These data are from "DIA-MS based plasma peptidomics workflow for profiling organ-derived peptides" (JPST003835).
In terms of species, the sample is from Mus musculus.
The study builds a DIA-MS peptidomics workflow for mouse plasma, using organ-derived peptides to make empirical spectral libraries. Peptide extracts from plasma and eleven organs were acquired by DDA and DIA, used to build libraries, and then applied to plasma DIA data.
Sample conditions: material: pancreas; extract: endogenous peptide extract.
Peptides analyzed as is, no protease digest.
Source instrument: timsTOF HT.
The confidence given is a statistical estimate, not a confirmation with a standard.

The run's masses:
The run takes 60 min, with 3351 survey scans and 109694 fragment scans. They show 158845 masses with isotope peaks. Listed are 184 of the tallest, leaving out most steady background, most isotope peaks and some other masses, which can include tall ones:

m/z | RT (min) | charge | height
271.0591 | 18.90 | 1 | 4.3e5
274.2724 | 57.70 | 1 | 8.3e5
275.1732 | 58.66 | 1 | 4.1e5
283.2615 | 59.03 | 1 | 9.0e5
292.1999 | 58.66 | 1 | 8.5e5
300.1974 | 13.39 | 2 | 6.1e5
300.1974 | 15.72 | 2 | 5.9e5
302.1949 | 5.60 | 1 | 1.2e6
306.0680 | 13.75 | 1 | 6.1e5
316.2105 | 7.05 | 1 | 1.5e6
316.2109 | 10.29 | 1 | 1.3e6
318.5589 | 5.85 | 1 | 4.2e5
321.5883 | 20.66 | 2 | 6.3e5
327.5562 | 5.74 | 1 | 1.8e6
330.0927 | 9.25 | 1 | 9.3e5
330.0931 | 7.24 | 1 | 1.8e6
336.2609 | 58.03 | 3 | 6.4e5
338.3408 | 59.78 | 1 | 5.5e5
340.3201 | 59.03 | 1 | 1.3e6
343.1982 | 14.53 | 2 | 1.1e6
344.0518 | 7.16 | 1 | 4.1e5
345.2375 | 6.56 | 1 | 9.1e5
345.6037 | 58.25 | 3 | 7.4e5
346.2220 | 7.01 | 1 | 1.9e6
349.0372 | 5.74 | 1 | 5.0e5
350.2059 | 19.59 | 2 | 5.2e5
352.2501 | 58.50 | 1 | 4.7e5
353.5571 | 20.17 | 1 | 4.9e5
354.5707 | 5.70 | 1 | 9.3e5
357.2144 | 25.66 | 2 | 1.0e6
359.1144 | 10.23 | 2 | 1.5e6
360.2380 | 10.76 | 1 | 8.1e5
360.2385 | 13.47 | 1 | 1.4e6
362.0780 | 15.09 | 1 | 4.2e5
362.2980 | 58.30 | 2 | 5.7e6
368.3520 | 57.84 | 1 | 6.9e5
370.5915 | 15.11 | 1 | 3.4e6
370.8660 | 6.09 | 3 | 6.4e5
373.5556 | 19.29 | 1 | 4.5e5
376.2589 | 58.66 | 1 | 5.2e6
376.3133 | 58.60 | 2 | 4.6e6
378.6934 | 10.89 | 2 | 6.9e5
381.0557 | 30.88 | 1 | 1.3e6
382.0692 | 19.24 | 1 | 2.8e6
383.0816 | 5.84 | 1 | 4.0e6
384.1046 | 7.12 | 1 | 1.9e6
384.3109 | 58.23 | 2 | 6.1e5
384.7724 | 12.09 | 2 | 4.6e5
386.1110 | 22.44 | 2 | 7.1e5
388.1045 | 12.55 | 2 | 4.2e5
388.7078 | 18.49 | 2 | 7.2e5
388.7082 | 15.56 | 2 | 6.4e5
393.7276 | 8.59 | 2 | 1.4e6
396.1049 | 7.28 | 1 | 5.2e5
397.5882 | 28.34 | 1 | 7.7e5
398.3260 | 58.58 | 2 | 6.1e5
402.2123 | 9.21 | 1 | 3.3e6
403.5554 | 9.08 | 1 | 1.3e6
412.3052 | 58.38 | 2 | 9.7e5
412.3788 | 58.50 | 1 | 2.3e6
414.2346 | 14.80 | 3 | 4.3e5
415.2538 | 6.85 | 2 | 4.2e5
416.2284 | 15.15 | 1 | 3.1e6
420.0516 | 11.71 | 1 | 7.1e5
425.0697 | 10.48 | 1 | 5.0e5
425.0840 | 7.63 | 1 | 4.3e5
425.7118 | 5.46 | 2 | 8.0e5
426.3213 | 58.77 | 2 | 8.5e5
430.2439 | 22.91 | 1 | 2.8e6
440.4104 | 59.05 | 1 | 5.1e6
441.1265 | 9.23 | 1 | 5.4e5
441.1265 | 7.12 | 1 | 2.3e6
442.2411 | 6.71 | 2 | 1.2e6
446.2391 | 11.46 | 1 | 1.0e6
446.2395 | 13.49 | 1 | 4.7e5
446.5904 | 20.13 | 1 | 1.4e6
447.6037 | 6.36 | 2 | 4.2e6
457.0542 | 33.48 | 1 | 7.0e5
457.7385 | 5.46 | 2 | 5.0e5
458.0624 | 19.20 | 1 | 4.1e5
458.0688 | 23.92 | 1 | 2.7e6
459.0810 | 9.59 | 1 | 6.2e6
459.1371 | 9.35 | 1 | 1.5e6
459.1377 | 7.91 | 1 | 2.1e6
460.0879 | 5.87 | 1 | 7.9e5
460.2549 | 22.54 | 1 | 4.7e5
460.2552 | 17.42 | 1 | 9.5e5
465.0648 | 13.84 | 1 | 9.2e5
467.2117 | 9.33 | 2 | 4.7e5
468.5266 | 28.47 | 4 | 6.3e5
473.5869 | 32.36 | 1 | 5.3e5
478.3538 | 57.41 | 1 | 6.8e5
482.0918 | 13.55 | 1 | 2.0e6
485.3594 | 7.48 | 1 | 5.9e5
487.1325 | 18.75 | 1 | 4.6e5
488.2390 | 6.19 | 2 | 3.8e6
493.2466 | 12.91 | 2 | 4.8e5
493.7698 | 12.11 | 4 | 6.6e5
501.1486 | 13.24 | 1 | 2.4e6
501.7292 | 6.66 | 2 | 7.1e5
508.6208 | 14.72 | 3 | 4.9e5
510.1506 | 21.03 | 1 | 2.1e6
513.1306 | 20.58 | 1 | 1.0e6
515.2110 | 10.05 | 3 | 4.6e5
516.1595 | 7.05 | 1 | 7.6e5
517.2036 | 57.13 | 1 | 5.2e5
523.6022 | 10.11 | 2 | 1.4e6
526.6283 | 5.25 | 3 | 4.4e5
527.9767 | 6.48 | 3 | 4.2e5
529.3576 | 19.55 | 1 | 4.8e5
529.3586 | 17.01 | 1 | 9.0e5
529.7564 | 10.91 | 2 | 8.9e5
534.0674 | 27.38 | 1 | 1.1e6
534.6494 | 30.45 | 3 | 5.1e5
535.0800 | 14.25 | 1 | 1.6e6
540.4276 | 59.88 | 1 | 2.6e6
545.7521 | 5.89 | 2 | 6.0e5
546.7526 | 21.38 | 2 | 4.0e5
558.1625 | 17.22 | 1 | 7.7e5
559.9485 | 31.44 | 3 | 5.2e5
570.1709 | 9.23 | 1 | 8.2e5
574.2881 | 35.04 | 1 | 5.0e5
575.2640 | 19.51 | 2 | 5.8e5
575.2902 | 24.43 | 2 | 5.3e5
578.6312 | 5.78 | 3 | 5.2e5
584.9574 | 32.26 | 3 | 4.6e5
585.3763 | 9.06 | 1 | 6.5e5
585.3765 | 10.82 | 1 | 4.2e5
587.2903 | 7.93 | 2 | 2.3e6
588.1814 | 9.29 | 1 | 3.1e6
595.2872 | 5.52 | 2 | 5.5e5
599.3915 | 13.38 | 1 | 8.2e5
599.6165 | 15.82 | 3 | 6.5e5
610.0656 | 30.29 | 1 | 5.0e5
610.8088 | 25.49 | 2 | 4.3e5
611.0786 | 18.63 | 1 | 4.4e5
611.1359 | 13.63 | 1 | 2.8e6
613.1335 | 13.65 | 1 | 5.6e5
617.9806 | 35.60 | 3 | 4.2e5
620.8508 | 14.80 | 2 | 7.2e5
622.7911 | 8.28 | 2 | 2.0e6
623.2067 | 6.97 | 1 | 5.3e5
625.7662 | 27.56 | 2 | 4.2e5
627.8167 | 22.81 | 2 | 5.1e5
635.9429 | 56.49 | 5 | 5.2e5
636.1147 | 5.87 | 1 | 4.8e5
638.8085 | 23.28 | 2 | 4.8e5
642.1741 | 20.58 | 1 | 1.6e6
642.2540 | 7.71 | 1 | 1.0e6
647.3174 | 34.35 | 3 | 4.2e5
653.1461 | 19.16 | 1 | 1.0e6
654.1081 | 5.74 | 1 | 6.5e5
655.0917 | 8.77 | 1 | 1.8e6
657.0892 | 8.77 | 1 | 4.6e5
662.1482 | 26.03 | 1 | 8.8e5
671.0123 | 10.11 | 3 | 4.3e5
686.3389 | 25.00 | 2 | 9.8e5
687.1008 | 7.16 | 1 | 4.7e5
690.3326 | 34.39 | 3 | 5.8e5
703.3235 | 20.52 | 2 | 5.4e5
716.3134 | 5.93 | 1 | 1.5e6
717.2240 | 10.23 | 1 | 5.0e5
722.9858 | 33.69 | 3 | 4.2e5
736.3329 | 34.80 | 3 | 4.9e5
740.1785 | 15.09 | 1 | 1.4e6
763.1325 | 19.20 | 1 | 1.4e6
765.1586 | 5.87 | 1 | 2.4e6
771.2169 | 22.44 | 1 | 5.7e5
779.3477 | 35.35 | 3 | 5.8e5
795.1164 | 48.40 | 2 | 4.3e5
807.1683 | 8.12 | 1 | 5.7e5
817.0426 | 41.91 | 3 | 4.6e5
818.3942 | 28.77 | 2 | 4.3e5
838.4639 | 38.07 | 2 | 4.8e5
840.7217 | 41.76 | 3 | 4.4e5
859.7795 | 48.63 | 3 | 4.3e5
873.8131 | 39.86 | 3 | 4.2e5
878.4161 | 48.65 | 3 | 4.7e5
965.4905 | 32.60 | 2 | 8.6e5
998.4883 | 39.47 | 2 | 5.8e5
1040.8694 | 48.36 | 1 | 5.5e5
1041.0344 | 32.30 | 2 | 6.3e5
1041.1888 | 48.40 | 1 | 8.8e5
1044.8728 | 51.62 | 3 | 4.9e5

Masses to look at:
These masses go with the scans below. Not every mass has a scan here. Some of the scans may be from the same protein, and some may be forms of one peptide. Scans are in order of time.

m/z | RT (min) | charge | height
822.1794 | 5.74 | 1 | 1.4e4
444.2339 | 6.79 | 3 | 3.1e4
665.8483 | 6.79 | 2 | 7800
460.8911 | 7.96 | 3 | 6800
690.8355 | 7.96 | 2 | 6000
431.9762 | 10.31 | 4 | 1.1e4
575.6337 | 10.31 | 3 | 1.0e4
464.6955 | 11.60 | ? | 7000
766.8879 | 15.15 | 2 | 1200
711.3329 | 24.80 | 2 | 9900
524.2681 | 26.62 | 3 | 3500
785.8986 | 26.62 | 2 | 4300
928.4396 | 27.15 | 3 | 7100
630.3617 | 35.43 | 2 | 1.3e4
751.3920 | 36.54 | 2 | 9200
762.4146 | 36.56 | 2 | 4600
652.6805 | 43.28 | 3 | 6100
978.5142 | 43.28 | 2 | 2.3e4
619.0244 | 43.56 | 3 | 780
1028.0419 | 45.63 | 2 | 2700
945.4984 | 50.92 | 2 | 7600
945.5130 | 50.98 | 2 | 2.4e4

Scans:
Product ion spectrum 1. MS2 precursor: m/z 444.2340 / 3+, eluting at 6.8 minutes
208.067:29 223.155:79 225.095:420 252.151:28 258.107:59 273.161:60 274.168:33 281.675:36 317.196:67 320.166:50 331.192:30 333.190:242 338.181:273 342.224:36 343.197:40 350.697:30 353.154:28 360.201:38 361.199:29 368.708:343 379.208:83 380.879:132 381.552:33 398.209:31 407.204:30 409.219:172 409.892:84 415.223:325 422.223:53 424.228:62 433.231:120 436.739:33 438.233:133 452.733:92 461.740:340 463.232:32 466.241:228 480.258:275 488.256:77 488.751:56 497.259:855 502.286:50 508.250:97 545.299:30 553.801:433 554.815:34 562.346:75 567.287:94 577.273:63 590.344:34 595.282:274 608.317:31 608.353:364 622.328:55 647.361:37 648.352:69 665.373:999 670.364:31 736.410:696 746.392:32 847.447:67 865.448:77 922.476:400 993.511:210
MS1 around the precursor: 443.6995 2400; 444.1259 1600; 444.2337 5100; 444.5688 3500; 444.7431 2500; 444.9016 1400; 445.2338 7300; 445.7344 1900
Top candidate: SHIAGEAGKRTFG (0.98)
Peak assignments:
mz,ion
665.373,y6
497.259,y10²⁺
736.410,y7
553.801,y11²⁺
225.095,b2
922.476,y9
608.353,y5
368.708,y7²⁺
461.740,y9²⁺
415.223,y12³⁺
480.258,y4
595.282,b6
338.181,b3
333.190,y6²⁺
466.241,b5
993.511,y10
409.219,b4
438.233,p-H2O³⁺
433.231,y8²⁺
567.287,a6
452.733,y9-H2O²⁺
379.208,HIAG internal
865.448,y8
488.256,y10-H2O²⁺
648.352,y6-NH3
847.447,y8-H2O
577.273,b6-H2O
424.228,y8-H2O²⁺
258.107,AGE internal
622.328,y12²⁺
647.361,y6-H2O
342.224,GKR internal
590.344,y5-H2O
463.232,y4-NH3

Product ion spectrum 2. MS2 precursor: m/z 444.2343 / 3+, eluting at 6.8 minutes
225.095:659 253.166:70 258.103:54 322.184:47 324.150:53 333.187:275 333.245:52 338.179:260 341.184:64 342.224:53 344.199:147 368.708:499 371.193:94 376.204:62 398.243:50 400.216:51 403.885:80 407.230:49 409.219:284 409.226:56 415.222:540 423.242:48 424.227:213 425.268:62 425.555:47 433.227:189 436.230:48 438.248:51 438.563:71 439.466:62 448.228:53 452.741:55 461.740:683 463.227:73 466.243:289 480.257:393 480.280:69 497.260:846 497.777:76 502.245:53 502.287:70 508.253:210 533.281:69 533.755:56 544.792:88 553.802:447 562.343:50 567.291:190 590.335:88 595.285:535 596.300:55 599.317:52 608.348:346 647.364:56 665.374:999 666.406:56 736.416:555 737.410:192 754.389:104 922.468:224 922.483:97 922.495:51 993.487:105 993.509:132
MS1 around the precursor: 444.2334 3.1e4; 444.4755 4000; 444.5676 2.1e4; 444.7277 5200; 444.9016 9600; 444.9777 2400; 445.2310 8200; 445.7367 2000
The same precursor as scan 1 and at about the same time. The peaks in common include that scan's y7²⁺, y8²⁺, y9, y9²⁺, y10, y10²⁺, y11²⁺ and y12³⁺.
Top candidate: SHIAGEAGKRTFG (0.99)
Peak assignments:
mz,ion
665.374,y6
497.260,y10²⁺
461.740,y9²⁺
225.095,b2
736.416,y7
415.222,y12³⁺
595.285,b6
368.708,y7²⁺
553.802,y11²⁺
480.257,y4
608.348,y5
466.243,b5
409.219,b4
333.187,y6²⁺
338.179,b3
922.468,y9
424.227,y8-H2O²⁺
567.291,a6
433.227,y8²⁺
993.509,y10
371.193,IAGE internal
590.335,y5-H2O
544.792,y11-H2O²⁺
463.227,y4-NH3
438.563,p-NH3³⁺
647.364,y6-H2O
452.741,y9-H2O²⁺
324.150,y3
342.224,GKR internal
448.228,b5-H2O
438.248,a5
322.184,HIA internal

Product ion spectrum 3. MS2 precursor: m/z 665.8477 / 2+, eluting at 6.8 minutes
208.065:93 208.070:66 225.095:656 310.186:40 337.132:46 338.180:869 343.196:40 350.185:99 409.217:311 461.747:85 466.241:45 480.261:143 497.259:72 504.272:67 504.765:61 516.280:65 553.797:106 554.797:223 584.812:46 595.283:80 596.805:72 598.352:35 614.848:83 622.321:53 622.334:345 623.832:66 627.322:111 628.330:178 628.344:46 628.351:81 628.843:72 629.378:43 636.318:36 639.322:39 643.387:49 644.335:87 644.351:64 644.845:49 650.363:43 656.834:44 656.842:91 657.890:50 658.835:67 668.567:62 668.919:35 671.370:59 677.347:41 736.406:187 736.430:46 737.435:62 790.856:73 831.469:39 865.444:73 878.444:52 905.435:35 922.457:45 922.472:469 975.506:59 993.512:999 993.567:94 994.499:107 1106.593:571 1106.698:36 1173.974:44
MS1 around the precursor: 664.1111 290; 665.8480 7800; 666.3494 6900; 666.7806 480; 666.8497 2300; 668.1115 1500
The same neutral mass as scan 2, at another charge and at about the same time. Shared peaks include that scan's b6, y4, y7, y9, y9²⁺, y10, y10²⁺ and y11²⁺.
Top candidate: SHIAGEAGKRTFG (0.99)
Peak assignments:
mz,ion
993.512,y10
338.180,b3
225.095,b2
1106.593,y11
922.472,y9
622.334,y12²⁺
409.217,b4
554.797,b11²⁺
736.406,y7
628.330,b12²⁺
480.261,y4
553.797,y11²⁺
656.842,p-H2O²⁺
461.747,y9²⁺
595.283,b6
865.444,y8
497.259,y10²⁺
504.272,b10²⁺
975.506,y10-H2O
466.241,b5
310.186,a3
905.435,y9-NH3

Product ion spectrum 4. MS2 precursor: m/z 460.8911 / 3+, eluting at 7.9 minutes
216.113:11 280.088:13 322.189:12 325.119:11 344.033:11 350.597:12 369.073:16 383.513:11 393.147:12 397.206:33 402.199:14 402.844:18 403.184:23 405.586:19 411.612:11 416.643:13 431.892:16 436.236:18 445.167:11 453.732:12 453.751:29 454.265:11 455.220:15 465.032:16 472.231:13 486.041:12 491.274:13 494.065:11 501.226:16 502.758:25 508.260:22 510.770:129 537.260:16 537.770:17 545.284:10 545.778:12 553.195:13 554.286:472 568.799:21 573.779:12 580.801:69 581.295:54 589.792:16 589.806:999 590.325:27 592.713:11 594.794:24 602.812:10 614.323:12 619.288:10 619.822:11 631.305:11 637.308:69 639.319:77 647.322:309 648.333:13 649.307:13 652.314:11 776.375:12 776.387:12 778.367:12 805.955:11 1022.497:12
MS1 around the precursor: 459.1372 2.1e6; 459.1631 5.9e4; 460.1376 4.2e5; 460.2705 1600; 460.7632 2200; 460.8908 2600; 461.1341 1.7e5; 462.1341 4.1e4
Top candidate: SDASNIRNSNFR (0.99)
Peak assignments:
mz,ion
589.806,y10²⁺
554.286,y9²⁺
647.322,y11²⁺
510.770,y8²⁺
580.801,y10-H2O²⁺
637.308,y5
581.295,y10-NH3²⁺
397.206,y6²⁺
453.751,y7²⁺
436.236,y3
455.220,p-NH3³⁺
472.231,RNSN internal
776.375,y6-NH3
545.778,y9-NH3²⁺
322.189,y2
545.284,y9-H2O²⁺
619.288,y5-H2O

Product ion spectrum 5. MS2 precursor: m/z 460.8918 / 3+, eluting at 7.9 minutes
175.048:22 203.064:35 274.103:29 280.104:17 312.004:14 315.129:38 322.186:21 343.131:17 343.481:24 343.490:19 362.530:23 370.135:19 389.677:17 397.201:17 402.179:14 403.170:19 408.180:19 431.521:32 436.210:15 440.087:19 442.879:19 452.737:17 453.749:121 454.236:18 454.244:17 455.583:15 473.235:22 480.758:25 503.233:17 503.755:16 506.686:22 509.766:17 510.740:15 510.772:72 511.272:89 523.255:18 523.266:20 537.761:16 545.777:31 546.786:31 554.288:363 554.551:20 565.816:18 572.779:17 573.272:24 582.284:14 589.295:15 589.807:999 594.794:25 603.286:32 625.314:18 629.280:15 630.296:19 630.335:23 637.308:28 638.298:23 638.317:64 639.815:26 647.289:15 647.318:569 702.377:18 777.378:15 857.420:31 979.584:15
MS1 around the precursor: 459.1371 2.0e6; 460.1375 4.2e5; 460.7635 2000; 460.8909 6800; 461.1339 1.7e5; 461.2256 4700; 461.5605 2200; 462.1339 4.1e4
Same precursor as scan 4 and at about the same time. Shared peaks include scan 4's y2, y5, y6²⁺, y7²⁺, y8²⁺, y9²⁺, y10²⁺ and y11²⁺.
Top candidate: SDASNIRNSNFR (0.99)
Peak assignments:
mz,ion
589.807,y10²⁺
647.318,y11²⁺
554.288,y9²⁺
453.749,y7²⁺
511.272,y8²⁺ M+1
510.772,y8²⁺
638.317,y11-H2O²⁺
203.064,b2
545.777,y9-NH3²⁺
274.103,b3
637.308,y5
322.186,y2
523.266,y4
343.131,b4-H2O
397.201,y6²⁺

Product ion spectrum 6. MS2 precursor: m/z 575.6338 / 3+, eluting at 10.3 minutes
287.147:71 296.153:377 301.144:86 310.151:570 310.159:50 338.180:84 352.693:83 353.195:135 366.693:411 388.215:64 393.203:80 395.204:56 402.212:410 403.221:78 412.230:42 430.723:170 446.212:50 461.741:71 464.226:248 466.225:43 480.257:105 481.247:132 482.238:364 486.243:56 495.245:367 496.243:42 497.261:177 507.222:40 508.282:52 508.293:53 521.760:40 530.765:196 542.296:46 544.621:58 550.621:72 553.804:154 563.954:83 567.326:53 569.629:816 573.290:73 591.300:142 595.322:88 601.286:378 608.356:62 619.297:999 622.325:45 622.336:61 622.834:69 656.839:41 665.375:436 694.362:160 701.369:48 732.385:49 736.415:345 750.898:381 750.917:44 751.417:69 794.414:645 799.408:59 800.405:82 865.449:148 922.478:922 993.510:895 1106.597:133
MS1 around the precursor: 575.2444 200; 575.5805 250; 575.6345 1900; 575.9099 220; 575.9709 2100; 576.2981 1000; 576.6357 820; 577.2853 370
Compared with scan 2, this peptide measures about 394.20 Da heavier. The peaks in common include that scan's y5, y6, y7, y9, y9²⁺, y10, y10²⁺ and y11²⁺. Moved by the same mass: that scan's b2 to 619.297 (b6 here), b3 to 732.385 (b7 here).
Top candidate: HSLGSHIAGEAGKRTFG (0.99)
Peak assignments:
mz,ion
619.297,b6
922.478,y9
993.510,y10
569.629,p-H2O³⁺
794.414,y16²⁺
310.151,b6²⁺
665.375,y6
366.693,b7²⁺
402.212,b8²⁺
750.898,y15²⁺
601.286,b6-H2O
495.245,b10²⁺
482.238,b5
736.415,y7
464.226,b5-H2O
530.765,b11²⁺
497.261,y10²⁺
430.723,b9²⁺
694.362,y14²⁺
553.804,y11²⁺
865.449,y8
591.300,a6
1106.597,y11
480.257,y4
301.144,b6-H2O²⁺
338.180,b3
393.203,b8-H2O²⁺
461.741,y9²⁺
622.834,y12²⁺ M+1
608.356,y5
622.336,y12²⁺
395.204,b4
486.243,b10-H2O²⁺
732.385,b7
701.369,b14²⁺
656.839,y13-H2O²⁺
521.760,b11-H2O²⁺

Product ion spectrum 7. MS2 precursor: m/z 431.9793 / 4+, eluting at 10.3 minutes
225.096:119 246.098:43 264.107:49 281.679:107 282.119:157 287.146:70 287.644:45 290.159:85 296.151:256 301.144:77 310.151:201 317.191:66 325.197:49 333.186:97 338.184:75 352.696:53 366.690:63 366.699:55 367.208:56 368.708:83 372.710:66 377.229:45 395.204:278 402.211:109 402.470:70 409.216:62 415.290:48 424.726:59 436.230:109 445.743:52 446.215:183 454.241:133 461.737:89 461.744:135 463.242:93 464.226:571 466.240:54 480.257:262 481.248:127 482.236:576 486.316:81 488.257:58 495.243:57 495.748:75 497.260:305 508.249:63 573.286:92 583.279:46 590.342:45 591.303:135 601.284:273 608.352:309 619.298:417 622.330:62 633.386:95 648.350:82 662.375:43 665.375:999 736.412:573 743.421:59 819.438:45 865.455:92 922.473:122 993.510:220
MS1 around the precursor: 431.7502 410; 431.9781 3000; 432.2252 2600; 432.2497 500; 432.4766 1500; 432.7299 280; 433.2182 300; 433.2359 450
The same neutral mass as scan 6, at another charge and at about the same time. The peaks in common include that scan's y6, y7, y8, y9, y9²⁺, y10, y10²⁺ and y12²⁺.
Top candidate: HSLGSHIAGEAGKRTFG (0.99)
Peak assignments:
mz,ion
665.375,y6
482.236,b5
736.412,y7
464.226,b5-H2O
619.298,b6
608.352,y5
497.260,y10²⁺
395.204,b4
601.284,b6-H2O
480.257,y4
993.510,y10
310.151,b6²⁺
282.119,GSH internal
461.744,y9²⁺
591.303,a6
454.241,a5
922.473,y9
225.096,b2
402.211,b8²⁺
333.186,y6²⁺
463.242,y14³⁺
865.455,y8
368.708,y7²⁺
648.350,y6-NH3
301.144,b6-H2O²⁺
338.184,b3
366.690,b7²⁺
622.330,y12²⁺
488.257,y10-H2O²⁺
495.243,b10²⁺
367.208,a4
264.107,GSH-H2O internal
590.342,y5-H2O

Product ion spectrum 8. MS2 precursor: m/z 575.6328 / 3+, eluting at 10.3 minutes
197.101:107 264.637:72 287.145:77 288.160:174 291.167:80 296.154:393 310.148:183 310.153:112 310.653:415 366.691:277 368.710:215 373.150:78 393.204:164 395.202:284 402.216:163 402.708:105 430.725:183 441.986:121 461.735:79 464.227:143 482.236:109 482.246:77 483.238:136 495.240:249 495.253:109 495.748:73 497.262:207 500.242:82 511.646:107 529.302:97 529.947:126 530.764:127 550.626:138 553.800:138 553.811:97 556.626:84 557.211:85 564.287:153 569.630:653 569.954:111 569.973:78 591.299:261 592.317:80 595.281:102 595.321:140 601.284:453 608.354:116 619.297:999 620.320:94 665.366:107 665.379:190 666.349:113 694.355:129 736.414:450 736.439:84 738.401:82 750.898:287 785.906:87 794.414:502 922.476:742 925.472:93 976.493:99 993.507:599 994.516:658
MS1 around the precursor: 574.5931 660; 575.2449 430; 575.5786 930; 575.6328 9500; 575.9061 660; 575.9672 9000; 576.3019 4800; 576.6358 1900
The same precursor as scan 6 and at about the same time. Recurring here: scan 6's y9, y9²⁺, y10, y10²⁺, y11²⁺, y14²⁺, y15²⁺ and y16²⁺.
Top candidate: HSLGSHIAGEAGKRTFG (0.99)
Peak assignments:
mz,ion
619.297,b6
922.476,y9
994.516,y10 M+1
569.630,p-H2O³⁺
993.507,y10
794.414,y16²⁺
601.284,b6-H2O
736.414,y7
750.898,y15²⁺
395.202,b4
366.691,b7²⁺
591.299,a6
495.240,b10²⁺
368.710,y7²⁺
497.262,y10²⁺
665.379,y6
430.725,b9²⁺
393.204,b8-H2O²⁺
402.216,b8²⁺
464.227,b5-H2O
553.800,y11²⁺
694.355,y14²⁺
530.764,b11²⁺
529.947,y16³⁺
608.354,y5
310.153,b6²⁺
569.954,p-NH3³⁺
482.236,b5
197.101,a2
976.493,y10-NH3
785.906,y16-NH3²⁺
461.735,y9²⁺

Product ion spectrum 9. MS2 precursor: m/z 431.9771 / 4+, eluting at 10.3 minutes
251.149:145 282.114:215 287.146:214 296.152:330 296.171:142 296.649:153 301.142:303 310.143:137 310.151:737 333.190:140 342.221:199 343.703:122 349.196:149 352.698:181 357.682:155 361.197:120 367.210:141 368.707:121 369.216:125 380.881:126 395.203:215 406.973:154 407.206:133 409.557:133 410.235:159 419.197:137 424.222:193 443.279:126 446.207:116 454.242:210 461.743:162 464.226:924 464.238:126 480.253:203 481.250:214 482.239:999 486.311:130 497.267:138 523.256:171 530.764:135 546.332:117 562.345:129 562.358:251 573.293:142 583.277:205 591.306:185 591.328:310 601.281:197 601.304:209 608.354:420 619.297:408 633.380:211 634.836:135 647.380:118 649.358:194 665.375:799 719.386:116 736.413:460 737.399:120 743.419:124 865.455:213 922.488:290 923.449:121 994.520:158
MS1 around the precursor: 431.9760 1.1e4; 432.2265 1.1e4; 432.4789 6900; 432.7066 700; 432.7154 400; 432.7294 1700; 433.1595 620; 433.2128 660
Same neutral mass as scan 6, in a different charge state and at about the same time. Shared peaks include scan 6's y4, y5, y6, y7, y8, y9, y9²⁺ and y10²⁺.
Top candidate: HSLGSHIAGEAGKRTFG (0.99)
Peak assignments:
mz,ion
482.239,b5
464.226,b5-H2O
665.375,y6
310.151,b6²⁺
736.413,y7
608.354,y5
619.297,b6
591.328,y5-NH3
301.142,b6-H2O²⁺
922.488,y9
395.203,b4
865.455,y8
454.242,a5
480.253,y4
601.281,b6-H2O
424.222,y8-H2O²⁺
591.306,a6
461.743,y9²⁺
357.682,b7-H2O²⁺
251.149,HI internal
296.171,y5-NH3²⁺
367.210,a4
333.190,y6²⁺
497.267,y10²⁺
530.764,b11²⁺
368.707,y7²⁺
719.386,y7-NH3

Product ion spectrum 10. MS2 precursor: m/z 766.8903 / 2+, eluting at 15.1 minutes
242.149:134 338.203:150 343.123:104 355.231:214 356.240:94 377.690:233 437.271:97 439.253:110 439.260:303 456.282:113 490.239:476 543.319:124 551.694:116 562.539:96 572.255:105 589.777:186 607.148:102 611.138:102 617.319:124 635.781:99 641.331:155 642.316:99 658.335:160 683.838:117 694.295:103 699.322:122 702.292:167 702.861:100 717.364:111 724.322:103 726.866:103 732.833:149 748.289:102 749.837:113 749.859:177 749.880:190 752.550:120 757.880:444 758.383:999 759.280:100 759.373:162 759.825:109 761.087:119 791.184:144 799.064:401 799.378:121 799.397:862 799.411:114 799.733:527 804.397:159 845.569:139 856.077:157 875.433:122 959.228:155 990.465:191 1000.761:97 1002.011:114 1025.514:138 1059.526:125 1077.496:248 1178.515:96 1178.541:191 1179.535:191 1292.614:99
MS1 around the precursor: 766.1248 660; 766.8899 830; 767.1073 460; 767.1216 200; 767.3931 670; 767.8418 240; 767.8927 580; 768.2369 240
Top candidate: QLITSDASNIRNSN (0.99)
Peak assignments:
mz,ion
758.383,p-NH3²⁺
490.239,y4
757.880,p-H2O²⁺
1077.496,y10
355.231,b3
990.465,y9
1178.541,y11
1179.535,y11 M+1
589.777,y11²⁺
658.335,b6
804.397,y7
338.203,b3-NH3
1025.514,b10-H2O
242.149,b2
543.319,b5
875.433,y8
799.378,b8-NH3
456.282,b4
717.364,y6
439.253,b4-NH3
702.861,y13²⁺

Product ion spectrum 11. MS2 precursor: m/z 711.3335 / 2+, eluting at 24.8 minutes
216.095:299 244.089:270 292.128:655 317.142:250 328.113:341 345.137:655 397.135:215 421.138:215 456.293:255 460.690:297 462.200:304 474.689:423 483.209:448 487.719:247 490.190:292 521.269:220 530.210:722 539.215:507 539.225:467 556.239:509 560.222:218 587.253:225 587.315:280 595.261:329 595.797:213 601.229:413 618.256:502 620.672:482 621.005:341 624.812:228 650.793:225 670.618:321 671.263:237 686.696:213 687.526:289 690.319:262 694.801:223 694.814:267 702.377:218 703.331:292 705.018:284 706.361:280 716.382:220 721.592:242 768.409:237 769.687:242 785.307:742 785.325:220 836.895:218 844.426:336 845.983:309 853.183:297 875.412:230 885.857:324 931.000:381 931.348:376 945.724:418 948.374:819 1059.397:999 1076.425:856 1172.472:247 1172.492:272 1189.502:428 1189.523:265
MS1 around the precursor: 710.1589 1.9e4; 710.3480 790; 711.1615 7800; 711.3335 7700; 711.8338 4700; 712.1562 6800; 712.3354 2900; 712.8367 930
Top candidate: TNENPDNYQLIT (0.99)
Peak assignments:
mz,ion
1059.397,b9-NH3
1076.425,b9
948.374,b8
785.307,b7
345.137,b3
556.239,b5
539.215,b5-NH3
618.256,PDNYQ internal
1189.502,b10
931.348,b8-NH3
328.113,b3-NH3
216.095,b2
490.190,PDNY internal
1172.492,b10-NH3
1189.523,y10-NH3
317.142,a3
671.263,b6

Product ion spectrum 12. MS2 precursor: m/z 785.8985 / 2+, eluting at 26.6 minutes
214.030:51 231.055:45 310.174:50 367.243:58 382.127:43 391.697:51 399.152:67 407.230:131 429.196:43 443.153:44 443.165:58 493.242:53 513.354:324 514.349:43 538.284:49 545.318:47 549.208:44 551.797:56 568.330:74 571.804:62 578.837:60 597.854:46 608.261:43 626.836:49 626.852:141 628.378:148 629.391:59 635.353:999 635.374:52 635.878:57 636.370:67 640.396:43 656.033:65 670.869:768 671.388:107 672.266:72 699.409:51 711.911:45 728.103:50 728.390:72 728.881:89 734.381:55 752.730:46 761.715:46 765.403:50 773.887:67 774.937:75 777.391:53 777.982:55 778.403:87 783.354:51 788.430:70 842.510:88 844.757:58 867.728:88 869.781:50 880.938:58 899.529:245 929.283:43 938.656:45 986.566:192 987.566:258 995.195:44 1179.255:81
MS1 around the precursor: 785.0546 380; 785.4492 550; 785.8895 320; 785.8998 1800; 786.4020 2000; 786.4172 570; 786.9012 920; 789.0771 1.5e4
Top candidate: DDAPWSGTLDRPLK (0.99)
Peak assignments:
mz,ion
635.353,y11²⁺
670.869,y12²⁺
513.354,y4
899.529,y8
986.566,y9
628.378,y5
842.510,y7
672.266,b6
728.390,y13²⁺
399.152,b4
367.243,RPL internal
777.391,p-NH3²⁺
626.836,y11-NH3²⁺

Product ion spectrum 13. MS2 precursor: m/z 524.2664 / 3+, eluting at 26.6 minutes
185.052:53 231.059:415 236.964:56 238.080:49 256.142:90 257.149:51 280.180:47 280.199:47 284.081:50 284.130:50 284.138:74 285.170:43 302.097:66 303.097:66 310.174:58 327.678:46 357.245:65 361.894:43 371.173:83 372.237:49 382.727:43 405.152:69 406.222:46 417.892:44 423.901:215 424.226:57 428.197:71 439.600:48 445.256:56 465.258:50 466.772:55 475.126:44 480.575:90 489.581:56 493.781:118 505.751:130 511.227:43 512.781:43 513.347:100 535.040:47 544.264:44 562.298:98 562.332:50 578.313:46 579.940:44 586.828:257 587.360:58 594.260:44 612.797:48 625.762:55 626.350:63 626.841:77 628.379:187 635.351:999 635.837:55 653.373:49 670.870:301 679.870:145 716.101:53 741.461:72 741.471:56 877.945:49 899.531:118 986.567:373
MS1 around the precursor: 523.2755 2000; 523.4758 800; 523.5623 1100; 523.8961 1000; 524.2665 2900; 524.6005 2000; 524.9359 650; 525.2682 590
The same neutral mass as scan 12, at another charge and at about the same time. Recurring here: scan 12's y4, y5, y8, y9, y11²⁺ and y12²⁺.
Top candidate: DDAPWSGTLDRPLK (0.99)
Peak assignments:
mz,ion
635.351,y11²⁺
231.059,b2
986.567,y9
670.870,y12²⁺
586.828,y10²⁺
423.901,y11³⁺
628.379,y5
899.531,y8
493.781,y9²⁺
513.347,y4
371.173,PWS internal
626.841,y11-NH3²⁺
284.138,PW internal
741.461,y6
302.097,b3
357.245,y3
626.350,y11-H2O²⁺
578.313,y10-NH3²⁺

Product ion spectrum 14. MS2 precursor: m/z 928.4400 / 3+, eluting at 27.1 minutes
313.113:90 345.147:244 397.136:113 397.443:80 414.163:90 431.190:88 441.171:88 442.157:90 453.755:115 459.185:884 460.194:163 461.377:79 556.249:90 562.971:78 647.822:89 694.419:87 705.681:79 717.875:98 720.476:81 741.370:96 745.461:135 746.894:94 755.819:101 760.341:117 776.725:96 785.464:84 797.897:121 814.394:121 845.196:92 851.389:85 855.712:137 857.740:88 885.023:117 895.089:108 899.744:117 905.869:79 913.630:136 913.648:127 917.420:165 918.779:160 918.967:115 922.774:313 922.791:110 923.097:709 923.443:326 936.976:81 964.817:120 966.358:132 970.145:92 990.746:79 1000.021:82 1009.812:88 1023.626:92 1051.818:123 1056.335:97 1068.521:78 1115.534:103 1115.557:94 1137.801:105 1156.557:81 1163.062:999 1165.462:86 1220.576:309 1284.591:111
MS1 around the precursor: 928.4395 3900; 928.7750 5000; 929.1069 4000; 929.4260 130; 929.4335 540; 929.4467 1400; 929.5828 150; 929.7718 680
Top candidate: TNENPDNYQLITSDASNIRNSNFR (0.90)
Peak assignments:
mz,ion
1163.062,y20²⁺
459.185,b4
922.774,p-NH3³⁺
345.147,b3
797.897,y14²⁺
453.755,y7²⁺
1284.591,y22²⁺
741.370,y13²⁺
442.157,b4-NH3
556.249,b5
431.190,a4
441.171,b4-H2O
1000.021,y17²⁺

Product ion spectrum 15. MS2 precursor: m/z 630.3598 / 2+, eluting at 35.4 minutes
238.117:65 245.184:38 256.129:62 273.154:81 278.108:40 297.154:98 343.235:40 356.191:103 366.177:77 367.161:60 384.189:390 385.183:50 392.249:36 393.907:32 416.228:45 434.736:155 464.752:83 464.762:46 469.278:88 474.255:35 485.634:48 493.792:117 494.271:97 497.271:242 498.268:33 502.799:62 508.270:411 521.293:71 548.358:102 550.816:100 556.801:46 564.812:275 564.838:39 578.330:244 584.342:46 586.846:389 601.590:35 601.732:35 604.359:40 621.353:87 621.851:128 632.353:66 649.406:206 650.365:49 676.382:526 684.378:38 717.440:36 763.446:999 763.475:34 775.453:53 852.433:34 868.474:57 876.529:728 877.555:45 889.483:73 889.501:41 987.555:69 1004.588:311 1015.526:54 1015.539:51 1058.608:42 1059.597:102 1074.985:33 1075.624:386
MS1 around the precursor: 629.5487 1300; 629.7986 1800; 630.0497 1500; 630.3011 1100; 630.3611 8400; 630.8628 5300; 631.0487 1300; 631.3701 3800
Top candidate: SPAQINTRFLL (0.99)
Peak assignments:
mz,ion
763.446,y6
876.529,y7
508.270,b9²⁺
384.189,b4
586.846,y10²⁺
1075.624,y9
1004.588,y8
564.812,b10²⁺
578.330,y10-NH3²⁺
497.271,b5
649.406,y5
434.736,b8²⁺
621.851,p-NH3²⁺
493.792,y8-H2O²⁺
356.191,a4
548.358,y4
297.154,PAQ internal
469.278,a5
621.353,p-H2O²⁺
366.177,b4-H2O
987.555,y8-NH3
238.117,b3-H2O
256.129,b3
502.799,y8²⁺
367.161,b4-NH3
868.474,b8
1015.526,b9
1058.608,y9-NH3
245.184,y2
392.249,y3

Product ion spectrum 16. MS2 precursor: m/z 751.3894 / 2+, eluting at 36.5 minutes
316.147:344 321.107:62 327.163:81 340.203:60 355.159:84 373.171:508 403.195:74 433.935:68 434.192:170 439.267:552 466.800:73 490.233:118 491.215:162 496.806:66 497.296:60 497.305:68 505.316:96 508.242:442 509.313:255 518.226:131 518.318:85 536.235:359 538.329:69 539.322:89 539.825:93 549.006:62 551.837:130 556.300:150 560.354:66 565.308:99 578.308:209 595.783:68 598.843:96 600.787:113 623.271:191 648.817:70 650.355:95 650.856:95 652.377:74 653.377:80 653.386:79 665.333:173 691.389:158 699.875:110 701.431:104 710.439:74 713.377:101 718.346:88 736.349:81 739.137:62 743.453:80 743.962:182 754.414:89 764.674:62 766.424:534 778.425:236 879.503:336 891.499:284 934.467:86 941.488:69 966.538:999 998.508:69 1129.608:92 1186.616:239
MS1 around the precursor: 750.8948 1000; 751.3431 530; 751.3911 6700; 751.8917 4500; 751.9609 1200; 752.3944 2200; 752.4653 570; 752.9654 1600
Top candidate: SDLGYSLNNVHLIG (0.99)
Peak assignments:
mz,ion
966.538,y9
439.267,y4
766.424,y7
373.171,b4
508.242,a5
536.235,b5
316.147,b3
879.503,y8
1186.616,y11
623.271,b6
556.300,y10-H2O²⁺
518.226,b5-H2O
600.787,b11²⁺
565.308,y10²⁺
650.355,y12²⁺
650.856,y12²⁺ M+1
1129.608,y10
718.346,b7-H2O
355.159,b4-H2O
736.349,b7
652.377,y6
648.817,b12-NH3²⁺
538.329,y5

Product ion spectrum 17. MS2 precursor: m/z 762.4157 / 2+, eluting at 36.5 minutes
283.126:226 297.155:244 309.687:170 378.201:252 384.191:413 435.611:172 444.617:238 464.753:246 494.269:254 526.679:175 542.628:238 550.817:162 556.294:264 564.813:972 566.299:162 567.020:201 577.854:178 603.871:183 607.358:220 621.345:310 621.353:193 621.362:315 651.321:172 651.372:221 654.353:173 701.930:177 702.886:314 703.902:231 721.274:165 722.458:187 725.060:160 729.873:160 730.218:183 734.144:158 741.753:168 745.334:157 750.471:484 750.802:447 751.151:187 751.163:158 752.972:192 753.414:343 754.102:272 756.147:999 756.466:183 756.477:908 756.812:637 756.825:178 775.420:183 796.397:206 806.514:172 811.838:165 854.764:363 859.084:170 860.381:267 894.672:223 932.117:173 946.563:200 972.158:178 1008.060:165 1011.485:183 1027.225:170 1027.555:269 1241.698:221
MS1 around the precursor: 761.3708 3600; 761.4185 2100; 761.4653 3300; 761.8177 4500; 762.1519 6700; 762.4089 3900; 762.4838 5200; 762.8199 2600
Compared with scan 15, this peptide measures about 264.11 Da heavier. Recurring here: scan 15's b4 and b10²⁺. Moved by the same mass: scan 15's y6 to 1027.555 (y8 here).
Top candidate: SPAQINTRFLLYT (0.90)
Peak assignments:
mz,ion
564.813,b10²⁺
384.191,b4
753.414,p-H2O²⁺
702.886,b12²⁺
1027.555,y8
556.294,b10-NH3²⁺
378.201,y3-H2O
297.155,PAQ internal
283.126,y2
1241.698,b11
621.353,b11²⁺

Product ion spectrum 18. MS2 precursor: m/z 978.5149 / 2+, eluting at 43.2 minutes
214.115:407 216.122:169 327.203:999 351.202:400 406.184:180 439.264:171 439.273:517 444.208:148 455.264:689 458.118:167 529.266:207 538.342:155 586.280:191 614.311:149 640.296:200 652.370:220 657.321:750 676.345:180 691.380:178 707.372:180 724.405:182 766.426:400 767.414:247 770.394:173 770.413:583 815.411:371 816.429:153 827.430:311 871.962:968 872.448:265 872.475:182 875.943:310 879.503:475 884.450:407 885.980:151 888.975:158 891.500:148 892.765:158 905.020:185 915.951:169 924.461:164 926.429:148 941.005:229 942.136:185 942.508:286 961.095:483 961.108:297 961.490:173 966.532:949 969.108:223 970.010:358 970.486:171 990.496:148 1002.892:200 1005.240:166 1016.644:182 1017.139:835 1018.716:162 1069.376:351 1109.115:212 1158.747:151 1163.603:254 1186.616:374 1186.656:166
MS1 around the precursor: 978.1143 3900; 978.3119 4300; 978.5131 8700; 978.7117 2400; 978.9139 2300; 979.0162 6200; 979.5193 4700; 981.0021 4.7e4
Compared with scan 16, this peptide measures about 454.25 Da heavier. Shared peaks include scan 16's y4, y5, y6, y7, y8, y9 and y11. Moved by the same mass: scan 16's b3 to 770.413 (b7 here), b4 to 827.430 (b8 here), b5 to 990.496 (b9 here).
Top candidate: NVLQSDLGYSLNNVHLIG (0.99)
Peak assignments:
mz,ion
327.203,b3
871.962,y16²⁺
966.532,y9
657.321,b6
455.264,b4
770.413,b7
879.503,y8
214.115,b2
884.450,b16²⁺
766.426,y7
1186.616,y11
815.411,y15²⁺
970.010,p-NH3²⁺
827.430,b8
875.943,b16-NH3²⁺
941.005,b17²⁺
652.370,y6
640.296,b6-NH3
439.264,y4
538.342,y5
444.208,LQSD internal
990.496,b9

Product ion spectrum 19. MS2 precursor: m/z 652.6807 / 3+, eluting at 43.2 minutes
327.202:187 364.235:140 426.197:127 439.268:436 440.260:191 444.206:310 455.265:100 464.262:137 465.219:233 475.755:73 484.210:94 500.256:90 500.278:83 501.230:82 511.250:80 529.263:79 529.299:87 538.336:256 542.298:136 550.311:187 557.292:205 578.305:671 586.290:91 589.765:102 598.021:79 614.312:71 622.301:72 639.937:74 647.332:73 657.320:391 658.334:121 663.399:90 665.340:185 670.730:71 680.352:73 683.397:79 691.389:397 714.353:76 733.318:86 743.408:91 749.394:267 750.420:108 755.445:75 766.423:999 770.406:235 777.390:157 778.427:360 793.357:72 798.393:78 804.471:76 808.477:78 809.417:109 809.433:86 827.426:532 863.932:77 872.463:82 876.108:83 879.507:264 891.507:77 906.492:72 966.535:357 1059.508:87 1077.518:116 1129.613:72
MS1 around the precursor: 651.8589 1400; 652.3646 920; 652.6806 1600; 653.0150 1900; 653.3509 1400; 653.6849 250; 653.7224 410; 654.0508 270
Same neutral mass as scan 18, at another charge and at about the same time. Recurring here: scan 18's b6, b7, b8, y4, y5, y7, y8 and y9.
Top candidate: NVLQSDLGYSLNNVHLIG (0.99)
Peak assignments:
mz,ion
766.423,y7
827.426,b8
439.268,y4
657.320,b6
966.535,y9
749.394,y7-NH3
879.507,y8
538.336,y5
770.406,b7
465.219,NNVH internal
440.260,y8²⁺
327.202,b3
364.235,HLI internal
464.262,NVHL internal
542.298,b5
1077.518,b10
809.417,b8-H2O
455.265,b4
1059.508,b10-H2O
1129.613,y10

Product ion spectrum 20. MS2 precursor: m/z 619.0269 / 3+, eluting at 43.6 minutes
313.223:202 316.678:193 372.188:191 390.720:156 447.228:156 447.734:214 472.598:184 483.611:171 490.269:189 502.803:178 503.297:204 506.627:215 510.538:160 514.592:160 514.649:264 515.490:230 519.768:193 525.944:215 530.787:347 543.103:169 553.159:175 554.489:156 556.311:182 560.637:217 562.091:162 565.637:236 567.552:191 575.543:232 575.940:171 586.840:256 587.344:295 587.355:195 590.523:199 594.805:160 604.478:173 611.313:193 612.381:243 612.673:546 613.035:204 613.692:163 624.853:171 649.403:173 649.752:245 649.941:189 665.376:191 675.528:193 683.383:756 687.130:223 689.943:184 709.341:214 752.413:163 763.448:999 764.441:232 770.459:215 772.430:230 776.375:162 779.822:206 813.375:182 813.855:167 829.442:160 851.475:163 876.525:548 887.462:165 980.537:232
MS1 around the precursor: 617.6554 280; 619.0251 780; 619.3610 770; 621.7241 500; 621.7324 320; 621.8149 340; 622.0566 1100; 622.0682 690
Compared with scan 15, the neutral mass is about 595.35 Da heavier. Recurring here: that scan's y5, y6, y7, y8²⁺ and y10²⁺. Shifted by that mass: scan 15's b3 to 851.475 (b8 here).
Top candidate: KALPWSPAQINTRFLL (0.90)
Peak assignments:
mz,ion
763.448,y6
683.383,b6
876.525,y7
587.344,y10²⁺ M+1
586.840,y10²⁺
313.223,b3
665.376,b6-H2O
490.269,b9²⁺
502.803,y8²⁺
649.403,y5
851.475,b8
390.720,b7²⁺

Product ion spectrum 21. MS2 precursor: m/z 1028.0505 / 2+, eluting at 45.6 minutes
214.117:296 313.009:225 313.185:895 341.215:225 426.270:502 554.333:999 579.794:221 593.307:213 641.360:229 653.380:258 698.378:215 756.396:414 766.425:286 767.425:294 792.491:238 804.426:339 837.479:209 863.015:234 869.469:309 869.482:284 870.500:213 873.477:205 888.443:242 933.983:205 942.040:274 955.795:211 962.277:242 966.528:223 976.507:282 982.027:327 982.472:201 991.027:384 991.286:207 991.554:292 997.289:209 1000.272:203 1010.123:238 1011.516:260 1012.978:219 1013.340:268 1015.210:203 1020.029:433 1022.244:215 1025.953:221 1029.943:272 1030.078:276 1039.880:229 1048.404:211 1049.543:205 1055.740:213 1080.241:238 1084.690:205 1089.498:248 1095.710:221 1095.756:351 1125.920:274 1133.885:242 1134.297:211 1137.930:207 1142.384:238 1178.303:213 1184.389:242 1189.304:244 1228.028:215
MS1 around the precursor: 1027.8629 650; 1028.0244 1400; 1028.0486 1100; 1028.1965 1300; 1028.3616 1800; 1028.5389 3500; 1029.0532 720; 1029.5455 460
Relative to scan 19, this peptide measures about 99.07 Da heavier. Shared peaks include scan 19's y7 and y9. Moved by the same mass: that scan's b3 to 426.270 (b4 here), b4 to 554.333 (b5 here), b5 to 641.360 (b6 here), b6 to 756.396 (b7 here), b7 to 869.469 (b8 here).
Top candidate: VNVLQSDLGYSLNNVHLIG (0.99)
Peak assignments:
mz,ion
554.333,b5
313.185,b3
426.270,b4
756.396,b7
982.027,b18-NH3²⁺
869.469,b8
214.117,b2
766.425,y7
641.360,b6
341.215,VLQ internal
966.528,y9
933.983,b17²⁺

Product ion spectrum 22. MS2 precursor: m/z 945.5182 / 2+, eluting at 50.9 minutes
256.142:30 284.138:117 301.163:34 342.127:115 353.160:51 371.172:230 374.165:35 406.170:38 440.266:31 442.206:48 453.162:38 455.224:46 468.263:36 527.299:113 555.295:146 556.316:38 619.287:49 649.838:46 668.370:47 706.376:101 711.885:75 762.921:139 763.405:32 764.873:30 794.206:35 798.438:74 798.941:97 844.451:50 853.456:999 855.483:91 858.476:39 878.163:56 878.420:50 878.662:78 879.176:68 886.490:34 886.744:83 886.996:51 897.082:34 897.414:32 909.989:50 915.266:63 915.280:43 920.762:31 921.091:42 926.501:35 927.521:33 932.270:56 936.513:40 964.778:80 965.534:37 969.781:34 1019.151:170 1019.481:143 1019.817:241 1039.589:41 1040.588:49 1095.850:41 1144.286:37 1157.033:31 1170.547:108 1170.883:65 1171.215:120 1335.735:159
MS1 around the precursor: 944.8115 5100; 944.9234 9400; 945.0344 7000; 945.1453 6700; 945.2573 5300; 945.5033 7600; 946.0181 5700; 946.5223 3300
Top candidate: ALPWSPAQINTRFLLY (0.99)
Peak assignments:
mz,ion
853.456,y14²⁺
371.172,PWS internal
1335.735,b12
555.295,b5
527.299,a5
798.941,b14²⁺ M+1
711.885,y12²⁺
798.438,b14²⁺
353.160,PWS-H2O internal
909.989,y15²⁺
844.451,y14-H2O²⁺
1040.588,y8 M+1
442.206,WSPA internal
668.370,b12²⁺
1039.589,y8
936.513,p-H2O²⁺
468.263,b4
926.501,y7
440.266,a4

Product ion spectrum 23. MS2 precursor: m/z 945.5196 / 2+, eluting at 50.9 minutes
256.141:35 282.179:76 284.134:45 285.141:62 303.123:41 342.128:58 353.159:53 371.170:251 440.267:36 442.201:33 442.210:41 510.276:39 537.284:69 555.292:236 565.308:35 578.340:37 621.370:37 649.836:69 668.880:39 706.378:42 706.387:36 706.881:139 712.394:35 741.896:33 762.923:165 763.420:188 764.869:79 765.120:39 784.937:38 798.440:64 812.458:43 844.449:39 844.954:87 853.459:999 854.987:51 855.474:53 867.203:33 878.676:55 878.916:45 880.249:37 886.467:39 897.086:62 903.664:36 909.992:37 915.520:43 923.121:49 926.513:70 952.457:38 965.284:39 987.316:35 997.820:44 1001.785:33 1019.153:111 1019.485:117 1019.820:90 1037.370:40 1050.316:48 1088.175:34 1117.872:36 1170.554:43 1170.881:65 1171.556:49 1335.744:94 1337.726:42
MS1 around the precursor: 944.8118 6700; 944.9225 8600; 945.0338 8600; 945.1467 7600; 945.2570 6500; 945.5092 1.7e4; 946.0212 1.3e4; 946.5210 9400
Same precursor as scan 22 and at about the same time. Recurring here: scan 22's b5, b14²⁺, y7, y14²⁺ and y15²⁺.
Top candidate: ALPWSPAQINTRFLLY (0.99)
Peak assignments:
mz,ion
853.459,y14²⁺
371.170,PWS internal
555.292,b5
1335.744,y11
844.954,y14-NH3²⁺
282.179,b3
926.513,y7
537.284,b5-H2O
798.440,b14²⁺
353.159,PWS-H2O internal
854.987,b15²⁺
812.458,y6
442.210,WSPA internal
844.449,y14-H2O²⁺
909.992,y15²⁺
741.896,b13²⁺

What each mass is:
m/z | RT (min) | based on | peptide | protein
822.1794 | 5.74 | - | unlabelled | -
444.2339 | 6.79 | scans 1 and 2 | SHIAGEAGKRTFG | Pnlip
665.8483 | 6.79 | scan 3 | SHIAGEAGKRTFG | Pnlip
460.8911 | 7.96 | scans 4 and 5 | SDASNIRNSNFR | Pnlip
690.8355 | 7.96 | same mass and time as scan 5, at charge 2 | SDASNIRNSNFR | Pnlip
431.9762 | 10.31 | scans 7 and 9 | HSLGSHIAGEAGKRTFG | Pnlip
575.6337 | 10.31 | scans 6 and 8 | HSLGSHIAGEAGKRTFG | Pnlip
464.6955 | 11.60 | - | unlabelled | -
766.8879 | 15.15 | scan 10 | QLITSDASNIRNSN | Pnlip
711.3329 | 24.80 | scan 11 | TNENPDNYQLIT | Pnlip
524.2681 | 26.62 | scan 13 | DDAPWSGTLDRPLK | Pnlip
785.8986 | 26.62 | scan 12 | DDAPWSGTLDRPLK | Pnlip
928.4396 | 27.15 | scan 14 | TNENPDNYQLITSDASNIRNSNFR | Pnlip
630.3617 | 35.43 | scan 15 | SPAQINTRFLL | Pnlip
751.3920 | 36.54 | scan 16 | SDLGYSLNNVHLIG | Pnlip
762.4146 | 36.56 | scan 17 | SPAQINTRFLLYT | Pnlip
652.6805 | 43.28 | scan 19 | NVLQSDLGYSLNNVHLIG | Pnlip
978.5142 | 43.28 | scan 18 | NVLQSDLGYSLNNVHLIG | Pnlip
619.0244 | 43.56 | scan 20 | KALPWSPAQINTRFLL | Pnlip
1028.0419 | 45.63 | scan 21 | VNVLQSDLGYSLNNVHLIG | Pnlip
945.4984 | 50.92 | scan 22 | ALPWSPAQINTRFLLY | Pnlip
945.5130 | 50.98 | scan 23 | ALPWSPAQINTRFLLY | Pnlip

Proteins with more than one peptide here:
- Scans 1, 2, 3, 4, 5, 6, 7, 8, 9, 10, 11, 12, 13, 14, 15, 16, 17, 18, 19, 20, 21, 22 and 23: 14 peptides of Pancreatic triacylglycerol lipase (Pnlip, Q6P8U6). These scans cover residues 29-82 and 149-184 of its 465 residues.